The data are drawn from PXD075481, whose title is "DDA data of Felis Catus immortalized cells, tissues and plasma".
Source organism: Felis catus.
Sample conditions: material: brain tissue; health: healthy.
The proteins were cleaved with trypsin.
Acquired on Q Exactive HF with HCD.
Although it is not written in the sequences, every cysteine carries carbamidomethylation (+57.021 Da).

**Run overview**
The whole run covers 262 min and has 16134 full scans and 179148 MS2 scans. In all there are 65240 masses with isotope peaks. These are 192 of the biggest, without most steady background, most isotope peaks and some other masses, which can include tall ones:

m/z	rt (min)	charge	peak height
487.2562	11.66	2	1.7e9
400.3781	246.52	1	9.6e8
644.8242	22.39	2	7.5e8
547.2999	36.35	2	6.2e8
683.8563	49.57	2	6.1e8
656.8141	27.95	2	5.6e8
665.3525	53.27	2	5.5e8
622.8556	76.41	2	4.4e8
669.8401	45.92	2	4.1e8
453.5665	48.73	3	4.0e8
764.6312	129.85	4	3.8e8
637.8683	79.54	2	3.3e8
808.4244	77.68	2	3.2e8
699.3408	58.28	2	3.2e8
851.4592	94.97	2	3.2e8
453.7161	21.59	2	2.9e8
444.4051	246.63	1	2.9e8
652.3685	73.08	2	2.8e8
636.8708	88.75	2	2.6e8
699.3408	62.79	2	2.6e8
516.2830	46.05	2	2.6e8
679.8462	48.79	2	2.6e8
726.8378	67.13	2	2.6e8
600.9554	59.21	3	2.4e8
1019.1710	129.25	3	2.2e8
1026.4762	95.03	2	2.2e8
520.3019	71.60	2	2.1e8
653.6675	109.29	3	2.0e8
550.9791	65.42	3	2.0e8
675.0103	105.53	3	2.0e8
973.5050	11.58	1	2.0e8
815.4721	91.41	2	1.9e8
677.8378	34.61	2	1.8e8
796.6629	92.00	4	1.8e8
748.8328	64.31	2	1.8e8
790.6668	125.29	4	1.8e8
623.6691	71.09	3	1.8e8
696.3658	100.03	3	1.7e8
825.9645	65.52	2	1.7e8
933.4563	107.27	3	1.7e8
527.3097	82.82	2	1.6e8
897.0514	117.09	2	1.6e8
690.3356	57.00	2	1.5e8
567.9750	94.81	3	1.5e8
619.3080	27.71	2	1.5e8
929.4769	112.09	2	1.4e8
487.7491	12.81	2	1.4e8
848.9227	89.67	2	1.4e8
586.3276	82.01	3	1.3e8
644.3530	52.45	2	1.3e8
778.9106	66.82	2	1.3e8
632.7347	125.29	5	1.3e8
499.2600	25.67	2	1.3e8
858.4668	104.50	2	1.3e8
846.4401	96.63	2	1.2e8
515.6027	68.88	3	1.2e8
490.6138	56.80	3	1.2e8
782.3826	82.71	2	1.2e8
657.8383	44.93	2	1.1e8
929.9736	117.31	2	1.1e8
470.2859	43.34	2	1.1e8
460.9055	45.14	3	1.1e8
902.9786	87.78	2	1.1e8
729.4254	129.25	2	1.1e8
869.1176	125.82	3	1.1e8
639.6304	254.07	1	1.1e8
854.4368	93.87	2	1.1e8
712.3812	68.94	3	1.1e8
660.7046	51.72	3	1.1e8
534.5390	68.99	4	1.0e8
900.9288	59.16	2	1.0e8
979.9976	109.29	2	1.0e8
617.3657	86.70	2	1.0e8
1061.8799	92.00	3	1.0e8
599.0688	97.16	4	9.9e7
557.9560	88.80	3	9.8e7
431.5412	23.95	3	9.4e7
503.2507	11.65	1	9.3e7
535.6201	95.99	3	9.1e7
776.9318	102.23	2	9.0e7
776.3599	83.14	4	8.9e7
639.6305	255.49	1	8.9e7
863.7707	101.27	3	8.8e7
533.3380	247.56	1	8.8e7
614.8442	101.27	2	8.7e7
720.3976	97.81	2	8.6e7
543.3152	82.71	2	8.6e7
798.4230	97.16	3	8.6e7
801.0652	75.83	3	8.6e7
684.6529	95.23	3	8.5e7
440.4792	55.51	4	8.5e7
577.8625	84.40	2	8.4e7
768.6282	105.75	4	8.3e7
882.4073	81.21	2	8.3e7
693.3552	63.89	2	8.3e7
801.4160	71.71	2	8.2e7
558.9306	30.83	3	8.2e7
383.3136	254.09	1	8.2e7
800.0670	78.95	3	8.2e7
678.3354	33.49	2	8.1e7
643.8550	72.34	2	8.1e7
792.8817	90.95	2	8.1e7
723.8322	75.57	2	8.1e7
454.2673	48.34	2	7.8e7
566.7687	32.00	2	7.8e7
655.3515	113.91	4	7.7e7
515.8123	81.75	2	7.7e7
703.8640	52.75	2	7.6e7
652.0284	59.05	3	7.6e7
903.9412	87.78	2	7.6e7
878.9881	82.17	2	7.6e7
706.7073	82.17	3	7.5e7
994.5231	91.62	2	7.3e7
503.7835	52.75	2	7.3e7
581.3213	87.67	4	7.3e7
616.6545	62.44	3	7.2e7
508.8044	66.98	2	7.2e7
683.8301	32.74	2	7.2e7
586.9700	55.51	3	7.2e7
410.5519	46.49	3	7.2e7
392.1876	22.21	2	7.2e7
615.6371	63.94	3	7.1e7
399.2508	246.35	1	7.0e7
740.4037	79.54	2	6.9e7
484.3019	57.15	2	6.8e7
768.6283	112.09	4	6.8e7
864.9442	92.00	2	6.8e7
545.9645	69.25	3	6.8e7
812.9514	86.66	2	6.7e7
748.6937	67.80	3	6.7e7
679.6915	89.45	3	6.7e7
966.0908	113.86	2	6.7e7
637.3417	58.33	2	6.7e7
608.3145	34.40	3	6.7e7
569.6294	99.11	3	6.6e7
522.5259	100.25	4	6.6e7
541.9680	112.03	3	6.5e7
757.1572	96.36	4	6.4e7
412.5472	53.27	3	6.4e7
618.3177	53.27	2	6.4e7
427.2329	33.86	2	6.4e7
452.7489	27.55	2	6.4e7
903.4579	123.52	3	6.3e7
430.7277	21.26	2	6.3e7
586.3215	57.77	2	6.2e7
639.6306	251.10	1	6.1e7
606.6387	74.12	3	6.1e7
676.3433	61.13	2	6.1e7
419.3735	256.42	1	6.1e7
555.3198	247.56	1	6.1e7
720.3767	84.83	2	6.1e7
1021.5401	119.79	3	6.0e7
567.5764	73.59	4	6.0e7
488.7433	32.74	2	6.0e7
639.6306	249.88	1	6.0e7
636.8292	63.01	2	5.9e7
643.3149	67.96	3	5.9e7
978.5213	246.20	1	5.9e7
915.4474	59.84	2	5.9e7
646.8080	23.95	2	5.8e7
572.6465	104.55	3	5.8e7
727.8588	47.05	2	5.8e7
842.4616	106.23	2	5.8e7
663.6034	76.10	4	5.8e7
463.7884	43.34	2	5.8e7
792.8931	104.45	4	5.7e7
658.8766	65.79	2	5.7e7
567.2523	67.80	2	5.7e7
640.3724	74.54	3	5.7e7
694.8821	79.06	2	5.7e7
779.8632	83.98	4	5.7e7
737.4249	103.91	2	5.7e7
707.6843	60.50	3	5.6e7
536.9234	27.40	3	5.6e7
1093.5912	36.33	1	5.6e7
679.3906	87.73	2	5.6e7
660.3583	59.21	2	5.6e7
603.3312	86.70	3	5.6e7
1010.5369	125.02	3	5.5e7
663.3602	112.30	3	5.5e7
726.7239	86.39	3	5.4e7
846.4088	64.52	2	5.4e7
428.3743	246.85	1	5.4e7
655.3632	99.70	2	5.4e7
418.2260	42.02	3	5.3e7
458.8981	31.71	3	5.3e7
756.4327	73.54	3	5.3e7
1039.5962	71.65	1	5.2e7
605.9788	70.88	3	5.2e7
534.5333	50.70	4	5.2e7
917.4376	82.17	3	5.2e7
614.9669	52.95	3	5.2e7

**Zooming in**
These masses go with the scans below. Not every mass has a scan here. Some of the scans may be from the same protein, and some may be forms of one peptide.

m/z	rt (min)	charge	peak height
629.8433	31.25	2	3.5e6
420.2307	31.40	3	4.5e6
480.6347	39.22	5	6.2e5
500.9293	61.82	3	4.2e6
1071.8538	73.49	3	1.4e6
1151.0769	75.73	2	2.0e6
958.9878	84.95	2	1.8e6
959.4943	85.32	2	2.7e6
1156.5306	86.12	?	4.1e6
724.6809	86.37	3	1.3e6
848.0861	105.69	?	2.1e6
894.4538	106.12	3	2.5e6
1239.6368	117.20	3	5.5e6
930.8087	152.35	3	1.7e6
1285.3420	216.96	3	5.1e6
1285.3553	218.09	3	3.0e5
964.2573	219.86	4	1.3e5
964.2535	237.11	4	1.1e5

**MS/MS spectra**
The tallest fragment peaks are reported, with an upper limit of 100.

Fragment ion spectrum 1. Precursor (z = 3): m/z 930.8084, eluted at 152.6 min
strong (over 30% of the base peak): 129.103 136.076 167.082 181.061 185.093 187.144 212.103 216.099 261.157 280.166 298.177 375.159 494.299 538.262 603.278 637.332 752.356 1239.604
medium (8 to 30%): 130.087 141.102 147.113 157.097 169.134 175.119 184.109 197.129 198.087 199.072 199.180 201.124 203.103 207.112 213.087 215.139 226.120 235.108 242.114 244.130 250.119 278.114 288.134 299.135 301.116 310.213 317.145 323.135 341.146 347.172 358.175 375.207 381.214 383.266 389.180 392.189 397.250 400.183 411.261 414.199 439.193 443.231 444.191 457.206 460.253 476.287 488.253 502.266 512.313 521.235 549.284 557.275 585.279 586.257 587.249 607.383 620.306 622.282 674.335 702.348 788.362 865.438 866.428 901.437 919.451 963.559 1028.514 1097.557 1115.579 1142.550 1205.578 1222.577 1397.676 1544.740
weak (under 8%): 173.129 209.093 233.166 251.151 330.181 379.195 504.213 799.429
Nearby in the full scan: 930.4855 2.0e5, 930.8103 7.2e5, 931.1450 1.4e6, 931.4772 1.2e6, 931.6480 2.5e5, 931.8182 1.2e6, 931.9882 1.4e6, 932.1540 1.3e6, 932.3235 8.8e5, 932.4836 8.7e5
Leading candidate: SQTTGFPSLITIFSAPNYLDVYNNK
Chance of being right: 0.99
Competing matches: n/a
Peak assignments:
y1-H2O 129.103
y1-NH3 130.087
immonium Y 136.076
y1 147.113
b2-H2O 198.087
b2-NH3 199.072
b2 216.099
y2-NH3 244.130
y2 261.157
internal PSL-H2O 280.166
internal PSL 298.177
b3-H2O 299.135
b3 317.145
y3-NH3 358.175
internal GFPS 389.180
b4-H2O 400.183
internal PSLI 411.261
b5-H2O 457.206
internal PNYL 488.253
y4-NH3 521.235
y4 538.262
internal PNYLD 603.278
y10^2 620.306
b6 622.282
y5 637.332
internal PNYLDV 702.348
y6 752.356
b8-H2O 788.362
y7 865.438
b9-H2O 901.437
b9 919.451
y8 1028.514
b11-H2O 1115.579
y9 1142.550
y10-NH3 1222.577
y10 1239.604
y12 1397.676
y13 1544.740

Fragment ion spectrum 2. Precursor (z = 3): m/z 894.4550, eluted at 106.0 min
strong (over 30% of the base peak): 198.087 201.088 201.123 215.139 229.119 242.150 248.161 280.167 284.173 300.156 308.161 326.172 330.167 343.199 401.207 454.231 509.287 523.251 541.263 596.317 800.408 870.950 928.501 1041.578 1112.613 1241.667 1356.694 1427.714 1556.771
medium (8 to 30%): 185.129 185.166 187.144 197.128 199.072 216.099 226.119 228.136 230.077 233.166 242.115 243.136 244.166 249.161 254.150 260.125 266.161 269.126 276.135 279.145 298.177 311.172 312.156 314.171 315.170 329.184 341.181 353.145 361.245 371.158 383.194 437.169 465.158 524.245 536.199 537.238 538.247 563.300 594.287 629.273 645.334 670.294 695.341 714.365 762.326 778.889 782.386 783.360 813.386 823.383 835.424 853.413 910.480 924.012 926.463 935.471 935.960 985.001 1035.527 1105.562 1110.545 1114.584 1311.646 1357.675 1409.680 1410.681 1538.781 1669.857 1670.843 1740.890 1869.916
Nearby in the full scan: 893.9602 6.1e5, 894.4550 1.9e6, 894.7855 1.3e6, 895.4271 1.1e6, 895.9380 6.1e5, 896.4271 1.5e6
Leading candidate: [Gln->pyro-Glu]-QTLQSATVEAIEADEAIKGFSPQHK
Chance of being right: 0.99
Competing matches: n/a
Peak assignments:
internal AI 185.129
internal TL-CO 187.144
internal TL-H2O 197.128
internal QS-H2O 198.087
internal EA 201.088
internal TV 201.123
internal TL 215.139
internal QS 216.099
internal PQ 226.119
internal VE 229.119
internal SAT-H2O 242.115
internal LQ 242.150
internal IE 243.136
internal SAT 260.125
y2-H2O 266.161
y2 284.173
a3 298.177
internal VEA 300.156
b3-H2O 308.161
internal LQS-H2O 311.172
internal TVE-H2O 312.156
internal EAI 314.171
b3 326.172
internal LQS 329.184
internal TVE 330.167
internal TLQ 343.199
internal ATVE 401.207
b4 454.231
y4 509.287
b5-H2O 523.251
b5 541.263
b6-H2O 594.287
y5 596.317
b7-H2O 695.341
y13^2 714.365
y14^2 778.889
y7-H2O 782.386
y7 800.408
y15^2 835.424
y16^2 870.950
y8-H2O 910.480
y17-H2O^2 926.463
y8 928.501
y17^2 935.471
y18^2 985.001
y19^2 1035.527
y9 1041.578
y21-H2O^2 1105.562
y10 1112.613
y11 1241.667
y12 1356.694
y13-NH3 1410.681
y13 1427.714
y14-H2O 1538.781
y14 1556.771
y15 1669.857
y16 1740.890
y17 1869.916

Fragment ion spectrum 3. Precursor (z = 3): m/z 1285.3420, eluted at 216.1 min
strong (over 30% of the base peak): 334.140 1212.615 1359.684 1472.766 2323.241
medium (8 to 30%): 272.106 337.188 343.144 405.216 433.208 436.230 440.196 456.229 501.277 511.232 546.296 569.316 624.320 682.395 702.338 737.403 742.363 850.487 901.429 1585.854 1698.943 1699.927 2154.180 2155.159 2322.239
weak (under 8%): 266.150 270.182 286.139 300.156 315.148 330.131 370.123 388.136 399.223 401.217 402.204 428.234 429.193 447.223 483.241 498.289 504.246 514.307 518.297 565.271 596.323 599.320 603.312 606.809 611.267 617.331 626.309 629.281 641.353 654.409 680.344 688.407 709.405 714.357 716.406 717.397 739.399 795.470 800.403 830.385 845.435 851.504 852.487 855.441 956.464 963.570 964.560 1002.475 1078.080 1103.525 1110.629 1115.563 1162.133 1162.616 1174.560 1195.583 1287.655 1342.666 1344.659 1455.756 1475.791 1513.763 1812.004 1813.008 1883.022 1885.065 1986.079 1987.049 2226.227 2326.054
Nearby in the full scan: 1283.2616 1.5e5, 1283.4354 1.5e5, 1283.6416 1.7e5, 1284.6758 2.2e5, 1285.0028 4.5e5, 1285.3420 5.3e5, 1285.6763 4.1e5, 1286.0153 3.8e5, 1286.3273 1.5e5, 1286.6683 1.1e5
Leading candidate: unidentified

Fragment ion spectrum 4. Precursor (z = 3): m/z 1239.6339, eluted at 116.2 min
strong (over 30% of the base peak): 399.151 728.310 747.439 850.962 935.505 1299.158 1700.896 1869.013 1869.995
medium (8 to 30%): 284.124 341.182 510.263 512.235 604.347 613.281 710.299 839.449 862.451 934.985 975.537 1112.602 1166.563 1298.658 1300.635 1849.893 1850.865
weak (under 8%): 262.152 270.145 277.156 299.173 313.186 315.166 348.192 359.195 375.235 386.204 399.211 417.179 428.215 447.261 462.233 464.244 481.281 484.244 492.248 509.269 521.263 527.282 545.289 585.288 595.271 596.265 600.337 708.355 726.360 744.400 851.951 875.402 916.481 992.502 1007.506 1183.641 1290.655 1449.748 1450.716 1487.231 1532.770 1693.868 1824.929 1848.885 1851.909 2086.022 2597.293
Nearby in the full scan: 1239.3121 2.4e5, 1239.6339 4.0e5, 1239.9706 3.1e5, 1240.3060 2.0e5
Leading candidate: unidentified

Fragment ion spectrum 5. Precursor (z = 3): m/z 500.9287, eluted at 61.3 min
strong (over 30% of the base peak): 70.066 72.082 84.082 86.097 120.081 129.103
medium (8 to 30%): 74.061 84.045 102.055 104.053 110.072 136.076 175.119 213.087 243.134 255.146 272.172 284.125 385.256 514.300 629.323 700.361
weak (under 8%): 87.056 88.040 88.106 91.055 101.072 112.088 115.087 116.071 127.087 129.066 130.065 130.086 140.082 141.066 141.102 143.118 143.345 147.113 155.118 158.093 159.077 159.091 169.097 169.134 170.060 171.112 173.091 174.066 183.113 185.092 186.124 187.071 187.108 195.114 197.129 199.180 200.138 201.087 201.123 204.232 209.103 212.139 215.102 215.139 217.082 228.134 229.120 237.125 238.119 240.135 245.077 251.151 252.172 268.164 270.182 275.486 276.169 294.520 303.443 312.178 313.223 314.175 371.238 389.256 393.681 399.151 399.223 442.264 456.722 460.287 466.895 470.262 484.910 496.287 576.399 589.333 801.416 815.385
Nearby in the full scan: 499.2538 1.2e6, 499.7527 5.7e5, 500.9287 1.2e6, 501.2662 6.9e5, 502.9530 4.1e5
Leading candidate: FKLEAPDADELPR
Chance of being right: 0.99
Competing matches: n/a
Peak assignments:
immonium P 70.066
immonium E-H2O 84.045
immonium K-NH3 84.082
immonium L/I 86.097
immonium D 88.040
immonium E 102.055
immonium R-NH3 112.088
immonium F 120.081
internal AP-CO 141.102
y1-NH3 158.093
internal DA-CO 159.077
internal AP 169.097
internal EA-CO 173.091
y1 175.119
internal PD-CO 185.092
b3-H2O^2 186.124
internal DA 187.071
internal EA 201.087
internal PD 213.087
internal LE-CO 215.139
internal DE-CO 217.082
internal LE 243.134
internal DE 245.077
y2-NH3 255.146
y2 272.172
b2 276.169
internal APD 284.125
b3-H2O 371.238
y3 385.256
b3 389.256
internal PDAD 399.151
internal KLEA 442.264
y8^2 456.722
y4-H2O 496.287
y4 514.300
b5 589.333
y5 629.323
y6 700.361
b7 801.416
y7 815.385

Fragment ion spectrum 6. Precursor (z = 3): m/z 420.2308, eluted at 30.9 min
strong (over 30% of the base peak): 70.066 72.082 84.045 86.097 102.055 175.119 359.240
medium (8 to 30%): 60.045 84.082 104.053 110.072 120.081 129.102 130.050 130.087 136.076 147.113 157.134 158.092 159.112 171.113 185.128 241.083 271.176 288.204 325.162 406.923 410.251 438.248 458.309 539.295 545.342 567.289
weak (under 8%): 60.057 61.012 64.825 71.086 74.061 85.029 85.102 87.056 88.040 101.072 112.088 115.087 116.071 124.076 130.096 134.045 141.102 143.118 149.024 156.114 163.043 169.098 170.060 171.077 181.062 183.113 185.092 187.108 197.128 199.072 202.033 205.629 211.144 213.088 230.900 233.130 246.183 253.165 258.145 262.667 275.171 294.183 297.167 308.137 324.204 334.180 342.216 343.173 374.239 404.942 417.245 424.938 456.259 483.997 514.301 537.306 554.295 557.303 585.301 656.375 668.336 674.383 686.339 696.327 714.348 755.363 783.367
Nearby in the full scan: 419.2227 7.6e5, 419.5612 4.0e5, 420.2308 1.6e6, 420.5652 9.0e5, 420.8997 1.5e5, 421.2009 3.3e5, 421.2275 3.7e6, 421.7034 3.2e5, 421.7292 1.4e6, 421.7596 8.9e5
Leading candidate: EGRLEESVALR
Chance of being right: 0.99
Competing matches: n/a
Peak assignments:
immonium S 60.045
immonium V 72.082
immonium E-H2O 84.045
immonium L/I 86.097
a1 102.055
immonium R-NH3 112.088
internal VA-CO 143.118
internal AL-CO 157.134
y1-NH3 158.092
internal SV-CO 159.112
internal SV-H2O 169.098
internal VA 171.113
y1 175.119
internal AL 185.128
internal SV 187.108
internal SVA 258.145
y2-NH3 271.176
y2 288.204
b3-H2O 325.162
y3-NH3 342.216
b3 343.173
y3 359.240
b4-H2O 438.248
b4 456.259
y4 458.309
y5 545.342
a5 557.303
b5-H2O 567.289
b5 585.301
y6-H2O 656.375
y6 674.383
b6-H2O 696.327
b6 714.348
b7-H2O 783.367

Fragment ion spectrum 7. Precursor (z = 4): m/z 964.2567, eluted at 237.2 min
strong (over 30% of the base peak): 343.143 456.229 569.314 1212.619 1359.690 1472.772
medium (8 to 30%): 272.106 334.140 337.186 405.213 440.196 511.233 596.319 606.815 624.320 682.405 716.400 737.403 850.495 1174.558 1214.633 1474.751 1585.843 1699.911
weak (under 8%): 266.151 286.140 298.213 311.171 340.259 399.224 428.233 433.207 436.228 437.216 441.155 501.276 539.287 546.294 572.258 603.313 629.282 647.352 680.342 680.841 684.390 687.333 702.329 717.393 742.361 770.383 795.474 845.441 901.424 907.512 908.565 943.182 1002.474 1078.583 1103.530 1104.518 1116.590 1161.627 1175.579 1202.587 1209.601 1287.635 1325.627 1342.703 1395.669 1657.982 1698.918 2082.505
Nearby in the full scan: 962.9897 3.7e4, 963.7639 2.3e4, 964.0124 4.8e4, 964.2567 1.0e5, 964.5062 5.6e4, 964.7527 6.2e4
Leading candidate: no confident match

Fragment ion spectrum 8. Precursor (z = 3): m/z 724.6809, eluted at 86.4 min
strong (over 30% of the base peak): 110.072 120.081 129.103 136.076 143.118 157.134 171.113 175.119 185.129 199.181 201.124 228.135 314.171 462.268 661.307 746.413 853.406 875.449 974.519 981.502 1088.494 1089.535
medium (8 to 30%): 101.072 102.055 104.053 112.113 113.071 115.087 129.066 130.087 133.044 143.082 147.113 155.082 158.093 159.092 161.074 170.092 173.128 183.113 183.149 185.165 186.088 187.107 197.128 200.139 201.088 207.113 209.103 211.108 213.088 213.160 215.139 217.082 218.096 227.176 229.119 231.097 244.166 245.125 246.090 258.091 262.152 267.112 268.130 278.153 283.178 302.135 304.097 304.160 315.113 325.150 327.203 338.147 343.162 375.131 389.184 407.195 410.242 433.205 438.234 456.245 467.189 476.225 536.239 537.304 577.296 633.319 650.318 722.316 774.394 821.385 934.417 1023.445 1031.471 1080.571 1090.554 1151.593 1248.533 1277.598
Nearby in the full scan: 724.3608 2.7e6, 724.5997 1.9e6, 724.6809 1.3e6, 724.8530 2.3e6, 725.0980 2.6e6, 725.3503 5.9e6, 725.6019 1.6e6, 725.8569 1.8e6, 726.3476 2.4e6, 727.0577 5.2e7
Leading candidate: EVGGIVLANACGPCIGQWDR
Chance of being right: 0.99
Competing matches: n/a
Peak assignments:
immonium Q 101.072
a1 102.055
immonium C(cam) 133.044
y1-NH3 158.093
immonium W 159.092
y1 175.119
a2 201.124
b2-H2O 211.108
internal GGI 228.135
b2 229.119
b3-H2O 268.130
internal CGP 315.113
b4-H2O 325.150
internal VGGI 327.203
b4 343.162
b5-H2O 438.234
b5 456.245
y3 476.225
y9-NH3^2 536.239
b6-H2O 537.304
y5 661.307
y6 774.394
y7 934.417
y8 1031.471
y9 1088.494
y10 1248.533
Likely co-fragmented peptide: LAEISDVWEEMK (2+), giving y1 147.113, b2 185.129, y2 278.153, b3 314.171, y3 407.195, y5 722.316, y6 821.385, y8 1023.445

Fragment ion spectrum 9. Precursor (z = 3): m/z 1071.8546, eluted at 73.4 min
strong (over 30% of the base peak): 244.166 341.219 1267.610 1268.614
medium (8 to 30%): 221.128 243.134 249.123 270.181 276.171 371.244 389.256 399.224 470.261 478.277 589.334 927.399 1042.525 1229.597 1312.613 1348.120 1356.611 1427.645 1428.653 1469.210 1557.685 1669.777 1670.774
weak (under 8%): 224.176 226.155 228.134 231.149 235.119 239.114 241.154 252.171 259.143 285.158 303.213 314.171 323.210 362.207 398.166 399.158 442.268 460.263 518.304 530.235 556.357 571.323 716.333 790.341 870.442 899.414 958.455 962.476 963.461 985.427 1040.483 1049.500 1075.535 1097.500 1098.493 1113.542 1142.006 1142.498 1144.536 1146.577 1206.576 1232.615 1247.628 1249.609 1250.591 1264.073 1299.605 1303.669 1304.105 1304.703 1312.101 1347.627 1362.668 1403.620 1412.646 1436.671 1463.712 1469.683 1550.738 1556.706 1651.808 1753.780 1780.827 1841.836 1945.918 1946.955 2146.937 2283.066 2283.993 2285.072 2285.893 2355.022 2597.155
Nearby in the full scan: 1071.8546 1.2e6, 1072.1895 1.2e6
Leading candidate: FKLEAPDADELPRAEFDPGQ[Deamidated]DTYQHPPK selected as M+1
Chance of being right: 0.85
Competing matches: n/a
Peak assignments:
y2-H2O 226.155
internal HP 235.119
internal LE 243.134
y2 244.166
b2-NH3 259.143
b2 276.171
internal LEA 314.171
y3-H2O 323.210
y3 341.219
b3-H2O 371.244
b3 389.256
internal KLEA 442.268
y4 478.277
b4 518.304
internal TYQH 530.235
b5-H2O 571.323
b5 589.334
y7 870.442
y18-NH3^2 1040.483
y9-NH3 1097.500
b10-H2O 1098.493
y19^2 1113.542
y21^2 1206.576
b11 1229.597
y11-H2O 1250.591
y22^2 1264.073
y11 1268.614
b23^2 1304.105
y23^2 1312.613
y24^2 1348.120
y25-H2O^2 1403.620
y25^2 1412.646
b25-H2O^2 1427.645
b25^2 1436.671
y26^2 1469.210

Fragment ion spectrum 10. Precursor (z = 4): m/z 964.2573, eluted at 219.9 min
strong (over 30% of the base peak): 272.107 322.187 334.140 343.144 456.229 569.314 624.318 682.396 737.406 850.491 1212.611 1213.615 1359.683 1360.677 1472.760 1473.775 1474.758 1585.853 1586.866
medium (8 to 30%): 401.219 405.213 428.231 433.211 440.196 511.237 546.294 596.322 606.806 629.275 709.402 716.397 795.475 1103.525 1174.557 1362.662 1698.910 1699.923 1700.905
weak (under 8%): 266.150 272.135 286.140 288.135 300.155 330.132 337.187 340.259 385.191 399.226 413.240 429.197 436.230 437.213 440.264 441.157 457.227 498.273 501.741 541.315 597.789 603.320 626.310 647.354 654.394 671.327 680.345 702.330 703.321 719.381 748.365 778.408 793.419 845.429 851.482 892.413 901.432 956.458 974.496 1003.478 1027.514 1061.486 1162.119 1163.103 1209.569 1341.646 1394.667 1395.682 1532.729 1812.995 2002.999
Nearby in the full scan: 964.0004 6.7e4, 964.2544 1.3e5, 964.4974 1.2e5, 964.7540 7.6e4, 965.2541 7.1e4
Leading candidate: unidentified

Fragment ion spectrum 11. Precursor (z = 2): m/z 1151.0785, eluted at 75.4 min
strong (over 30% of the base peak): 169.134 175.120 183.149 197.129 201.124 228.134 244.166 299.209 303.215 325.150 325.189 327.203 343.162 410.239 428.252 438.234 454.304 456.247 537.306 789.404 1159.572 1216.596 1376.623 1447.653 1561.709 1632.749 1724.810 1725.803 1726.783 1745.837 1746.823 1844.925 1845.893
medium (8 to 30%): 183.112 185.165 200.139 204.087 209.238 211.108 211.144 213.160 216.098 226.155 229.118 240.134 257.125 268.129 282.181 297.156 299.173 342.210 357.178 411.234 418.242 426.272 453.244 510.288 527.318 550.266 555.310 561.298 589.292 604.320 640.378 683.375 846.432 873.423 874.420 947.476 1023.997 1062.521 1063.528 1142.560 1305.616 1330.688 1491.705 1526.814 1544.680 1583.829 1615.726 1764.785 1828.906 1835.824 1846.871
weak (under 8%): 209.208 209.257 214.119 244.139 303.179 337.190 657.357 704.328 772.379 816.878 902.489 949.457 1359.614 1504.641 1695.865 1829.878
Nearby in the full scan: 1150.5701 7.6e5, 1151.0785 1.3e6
Leading candidate: EVGGIVLANACGPCIGQWDRK selected as M+1
Chance of being right: 0.99
Competing matches: n/a
Peak assignments:
internal IV-CO 185.165
a2 201.124
b2-H2O 211.108
internal IV 213.160
internal VGG 214.119
internal GGI 228.134
b2 229.118
internal ANA 257.125
b3-H2O 268.129
internal LAN 299.173
y2 303.215
b4-H2O 325.150
internal VGGI 327.203
b4 343.162
y3 418.242
a5 428.252
b5-H2O 438.234
b5 456.247
a6 527.318
b6-H2O 537.306
b6 555.310
y4 604.320
y6-NH3 772.379
y6 789.404
y14^2 816.878
y15^2 873.423
y7 902.489
y8 1062.521
y8 13C 1063.528
y9-NH3 1142.560
y9 1159.572
y10 1216.596
y11-NH3 1359.614
y11 1376.623
y12 1447.653
y13-NH3 1544.680
y13 1561.709
y14-NH3 1615.726
y14 1632.749
y15 1745.837

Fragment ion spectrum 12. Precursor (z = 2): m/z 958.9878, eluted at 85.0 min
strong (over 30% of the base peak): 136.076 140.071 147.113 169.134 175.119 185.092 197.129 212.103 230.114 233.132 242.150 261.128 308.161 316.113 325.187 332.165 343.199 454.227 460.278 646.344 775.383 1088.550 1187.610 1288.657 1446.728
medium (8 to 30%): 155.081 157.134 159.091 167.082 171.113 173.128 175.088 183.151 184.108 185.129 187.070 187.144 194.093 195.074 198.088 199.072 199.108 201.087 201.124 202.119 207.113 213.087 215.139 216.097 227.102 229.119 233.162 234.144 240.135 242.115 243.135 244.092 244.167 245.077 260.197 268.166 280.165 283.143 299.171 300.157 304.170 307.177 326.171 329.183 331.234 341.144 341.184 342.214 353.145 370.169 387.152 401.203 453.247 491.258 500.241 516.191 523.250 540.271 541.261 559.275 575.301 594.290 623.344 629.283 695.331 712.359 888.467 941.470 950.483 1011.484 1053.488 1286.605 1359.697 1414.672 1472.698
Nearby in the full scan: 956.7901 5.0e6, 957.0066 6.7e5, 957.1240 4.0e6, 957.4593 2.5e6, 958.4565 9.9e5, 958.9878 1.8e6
Leading candidate: QTLQSATVEAIEADEAIK
Chance of being right: 0.99
Competing matches: n/a
Peak assignments:
y1 147.113
a2 202.119
b2-H2O 212.103
b2-NH3 213.087
b2 230.114
y2 260.197
internal VEA 300.157
internal EAD 316.113
b3-H2O 325.187
b3-NH3 326.171
internal LQS 329.183
y3 331.234
b3 343.199
internal ADEA 387.152
internal ATVE 401.203
b4-H2O 453.247
b4-NH3 454.227
y4 460.278
b5-H2O 540.271
b5-NH3 541.261
y5 575.301
y6 646.344
b7-H2O 712.359
y7 775.383
y8 888.467
b9-NH3 941.470
parent-NH3^2 950.483
y10 1088.550
y11 1187.610
y12 1288.657
y13 1359.697
y14 1446.728

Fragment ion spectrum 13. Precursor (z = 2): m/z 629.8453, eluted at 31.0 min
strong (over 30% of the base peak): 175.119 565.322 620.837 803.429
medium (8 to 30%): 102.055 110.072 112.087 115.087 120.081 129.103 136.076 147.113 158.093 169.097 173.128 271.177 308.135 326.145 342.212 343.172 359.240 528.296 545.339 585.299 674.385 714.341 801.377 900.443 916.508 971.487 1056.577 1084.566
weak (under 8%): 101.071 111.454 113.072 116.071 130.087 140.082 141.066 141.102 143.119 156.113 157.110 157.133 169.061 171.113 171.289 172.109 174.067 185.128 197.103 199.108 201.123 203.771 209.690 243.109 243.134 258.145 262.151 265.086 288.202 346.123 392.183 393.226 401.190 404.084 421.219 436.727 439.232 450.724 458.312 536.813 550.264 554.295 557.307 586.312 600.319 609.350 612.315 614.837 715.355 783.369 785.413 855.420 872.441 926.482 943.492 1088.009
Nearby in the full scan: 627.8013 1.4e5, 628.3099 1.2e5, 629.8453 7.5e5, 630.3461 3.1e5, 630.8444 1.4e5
The same neutral mass as scan 6, at another charge and at about the same time. The peaks in common include that scan's b5, b6, y1, y2, y3, y4, y5 and y6.
Leading candidate: EGRLEESVALR
Chance of being right: 0.99
Competing matches: n/a
Peak assignments:
a1 102.055
immonium R-NH3 112.087
internal VA-CO 143.119
y1-H2O 157.110
internal AL-CO 157.133
y1-NH3 158.093
b2-H2O 169.061
internal VA 171.113
y1 175.119
internal AL 185.128
internal LE 243.134
internal SVA 258.145
y2-NH3 271.177
y2 288.202
b3-NH3 326.145
y3-NH3 342.212
b3 343.172
internal EES 346.123
y3 359.240
b7-H2O^2 392.183
b7^2 401.190
b4-NH3 439.232
b8^2 450.724
y4 458.312
y9-NH3^2 528.296
y9^2 536.813
y5 545.339
a5 557.307
y10^2 565.322
b5 585.299
parent-H2O^2 620.837
y6 674.385
b6 714.341
b7-H2O 783.369
y7-H2O 785.413
b7 801.377
y7 803.429
b8 900.443
y8 916.508
b9 971.487
a10 1056.577
b10 1084.566

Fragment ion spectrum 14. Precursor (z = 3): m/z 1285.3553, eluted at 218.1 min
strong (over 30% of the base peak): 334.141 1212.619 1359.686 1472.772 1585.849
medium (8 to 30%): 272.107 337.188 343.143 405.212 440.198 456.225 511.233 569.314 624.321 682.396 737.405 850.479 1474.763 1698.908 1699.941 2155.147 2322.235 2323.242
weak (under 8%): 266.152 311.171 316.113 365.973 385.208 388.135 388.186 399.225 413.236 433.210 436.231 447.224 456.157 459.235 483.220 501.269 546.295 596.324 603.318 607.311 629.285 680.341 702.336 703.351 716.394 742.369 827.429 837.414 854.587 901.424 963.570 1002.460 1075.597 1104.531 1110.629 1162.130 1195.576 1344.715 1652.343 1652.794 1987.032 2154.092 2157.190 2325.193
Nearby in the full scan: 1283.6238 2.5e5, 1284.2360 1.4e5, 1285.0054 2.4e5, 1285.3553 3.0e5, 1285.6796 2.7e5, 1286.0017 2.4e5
Leading candidate: not identified

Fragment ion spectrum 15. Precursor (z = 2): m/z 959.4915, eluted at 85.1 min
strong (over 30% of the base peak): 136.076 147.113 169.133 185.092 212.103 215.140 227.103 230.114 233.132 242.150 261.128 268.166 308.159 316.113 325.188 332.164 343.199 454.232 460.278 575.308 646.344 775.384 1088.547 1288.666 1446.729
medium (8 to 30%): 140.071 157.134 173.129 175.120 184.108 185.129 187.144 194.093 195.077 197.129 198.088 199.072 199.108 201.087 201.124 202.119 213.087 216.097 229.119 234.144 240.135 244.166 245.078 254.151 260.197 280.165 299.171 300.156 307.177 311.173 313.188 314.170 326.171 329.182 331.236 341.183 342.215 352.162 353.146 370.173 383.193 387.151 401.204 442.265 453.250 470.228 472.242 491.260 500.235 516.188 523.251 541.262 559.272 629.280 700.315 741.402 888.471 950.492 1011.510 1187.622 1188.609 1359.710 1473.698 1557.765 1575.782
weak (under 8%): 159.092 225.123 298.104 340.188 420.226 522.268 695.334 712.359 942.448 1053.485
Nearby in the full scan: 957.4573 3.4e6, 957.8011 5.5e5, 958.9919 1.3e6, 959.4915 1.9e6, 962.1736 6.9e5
Leading candidate: QTLQSATVEAIEADEAIK selected as M+1
Chance of being right: 0.55
Competing matches: QTLQ[Deamidated]SATVEAIEADEAIK (0.35)
Peak assignments, assuming the first:
y1 147.113
a2 202.119
b2-H2O 212.103
b2-NH3 213.087
b2 230.114
y2 260.197
internal EAD-H2O 298.104
internal VEA 300.156
internal LQS-H2O 311.173
internal EAI 314.170
internal EAD 316.113
b3-H2O 325.188
b3-NH3 326.171
internal LQS 329.182
y3 331.236
b3 343.199
internal ADEA 387.151
internal ATVE 401.204
y4-H2O 442.265
b4-H2O 453.250
b4-NH3 454.232
y4 460.278
b5-NH3 541.262
y5 575.308
y6 646.344
b7-H2O 712.359
y7 775.384
y8 888.471
parent-NH3^2 950.492
b10-H2O 1011.510
y10 1088.547
y11 1187.622
y12 1288.666
y13 1359.710
y14 1446.729
y15-NH3 1557.765

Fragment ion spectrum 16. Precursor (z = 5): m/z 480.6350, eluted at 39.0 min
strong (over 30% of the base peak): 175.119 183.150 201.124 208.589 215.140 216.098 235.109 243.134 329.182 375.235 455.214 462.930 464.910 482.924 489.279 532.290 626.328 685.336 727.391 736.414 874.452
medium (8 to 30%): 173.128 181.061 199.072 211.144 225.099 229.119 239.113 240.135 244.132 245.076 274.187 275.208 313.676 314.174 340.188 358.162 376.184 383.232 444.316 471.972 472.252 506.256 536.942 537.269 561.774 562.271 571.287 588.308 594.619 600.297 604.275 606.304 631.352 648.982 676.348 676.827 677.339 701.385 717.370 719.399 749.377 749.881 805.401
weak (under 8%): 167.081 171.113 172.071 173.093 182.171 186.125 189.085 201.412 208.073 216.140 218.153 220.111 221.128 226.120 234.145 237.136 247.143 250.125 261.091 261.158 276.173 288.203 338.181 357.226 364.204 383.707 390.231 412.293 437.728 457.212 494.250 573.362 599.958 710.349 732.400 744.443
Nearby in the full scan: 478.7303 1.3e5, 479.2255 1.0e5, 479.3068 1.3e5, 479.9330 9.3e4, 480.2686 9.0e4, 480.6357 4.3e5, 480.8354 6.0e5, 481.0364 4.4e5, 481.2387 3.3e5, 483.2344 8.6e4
Leading candidate: PLEDFGNEKTQEHFTHNTVR
Chance of being right: 0.99
Competing matches: n/a
Peak assignments:
y1 175.119
a2 183.150
b2 211.144
y6^3 243.134
y2 274.187
y5^2 313.676
b3 340.188
y3-H2O 357.226
internal LED 358.162
y3 375.235
y7^2 437.728
b4 455.214
y4-NH3 472.252
y4 489.279
y8^2 506.256
y9-H2O^2 561.774
y9-NH3^2 562.271
y15^3 599.958
y15^3 13C 600.297
y5 626.328
y16^3 648.982
y11-NH3^2 676.827
y11^2 685.336
y6-NH3 710.349
y6 727.391
y12^2 749.377
y12^2 13C 749.881
y13-NH3^2 805.401
y7 874.452

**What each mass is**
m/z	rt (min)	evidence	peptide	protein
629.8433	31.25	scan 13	EGRLEESVALR	PPP3CA
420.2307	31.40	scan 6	EGRLEESVALR	PPP3CA
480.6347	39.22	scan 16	PLEDFGNEKTQEHFTHNTVR	PPP3CA
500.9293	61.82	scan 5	FKLEAPDADELPR	ACO2
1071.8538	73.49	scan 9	FKLEAPDADELPRAEFDPGQ[Deamidated]DTYQHPPK selected as M+1	ACO2
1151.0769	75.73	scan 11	EVGGIVLANACGPCIGQWDRK selected as M+1	ACO2
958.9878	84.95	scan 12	QTLQSATVEAIEADEAIK	PPP3CA
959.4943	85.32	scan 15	QTLQSATVEAIEADEAIK selected as M+1 (uncertain)	PPP3CA
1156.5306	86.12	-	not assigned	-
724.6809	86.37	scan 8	EVGGIVLANACGPCIGQWDR	ACO2
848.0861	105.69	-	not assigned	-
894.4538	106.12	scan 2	[Gln->pyro-Glu]-QTLQSATVEAIEADEAIKGFSPQHK	PPP3CA
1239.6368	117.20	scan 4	not assigned	-
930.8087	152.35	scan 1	SQTTGFPSLITIFSAPNYLDVYNNK	PPP3CA
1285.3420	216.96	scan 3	not assigned	-
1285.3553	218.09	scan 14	not assigned	-
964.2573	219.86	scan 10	not assigned	-
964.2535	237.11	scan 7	not assigned	-

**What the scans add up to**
- Scans 1, 2, 6, 12, 13, 15 and 16: 5 peptides of Serine/threonine-protein phosphatase (PPP3CA, A0ABI7YKJ5). These scans cover residues 53-63, 235-254, 294-318 and 442-466 of its 521 residues.
- Scans 5, 8, 9 and 11: 4 peptides of Aconitate hydratase, mitochondrial (ACO2, A0ABI8ADN6). These scans cover residues 445-465 and 529-556 of its 788 residues.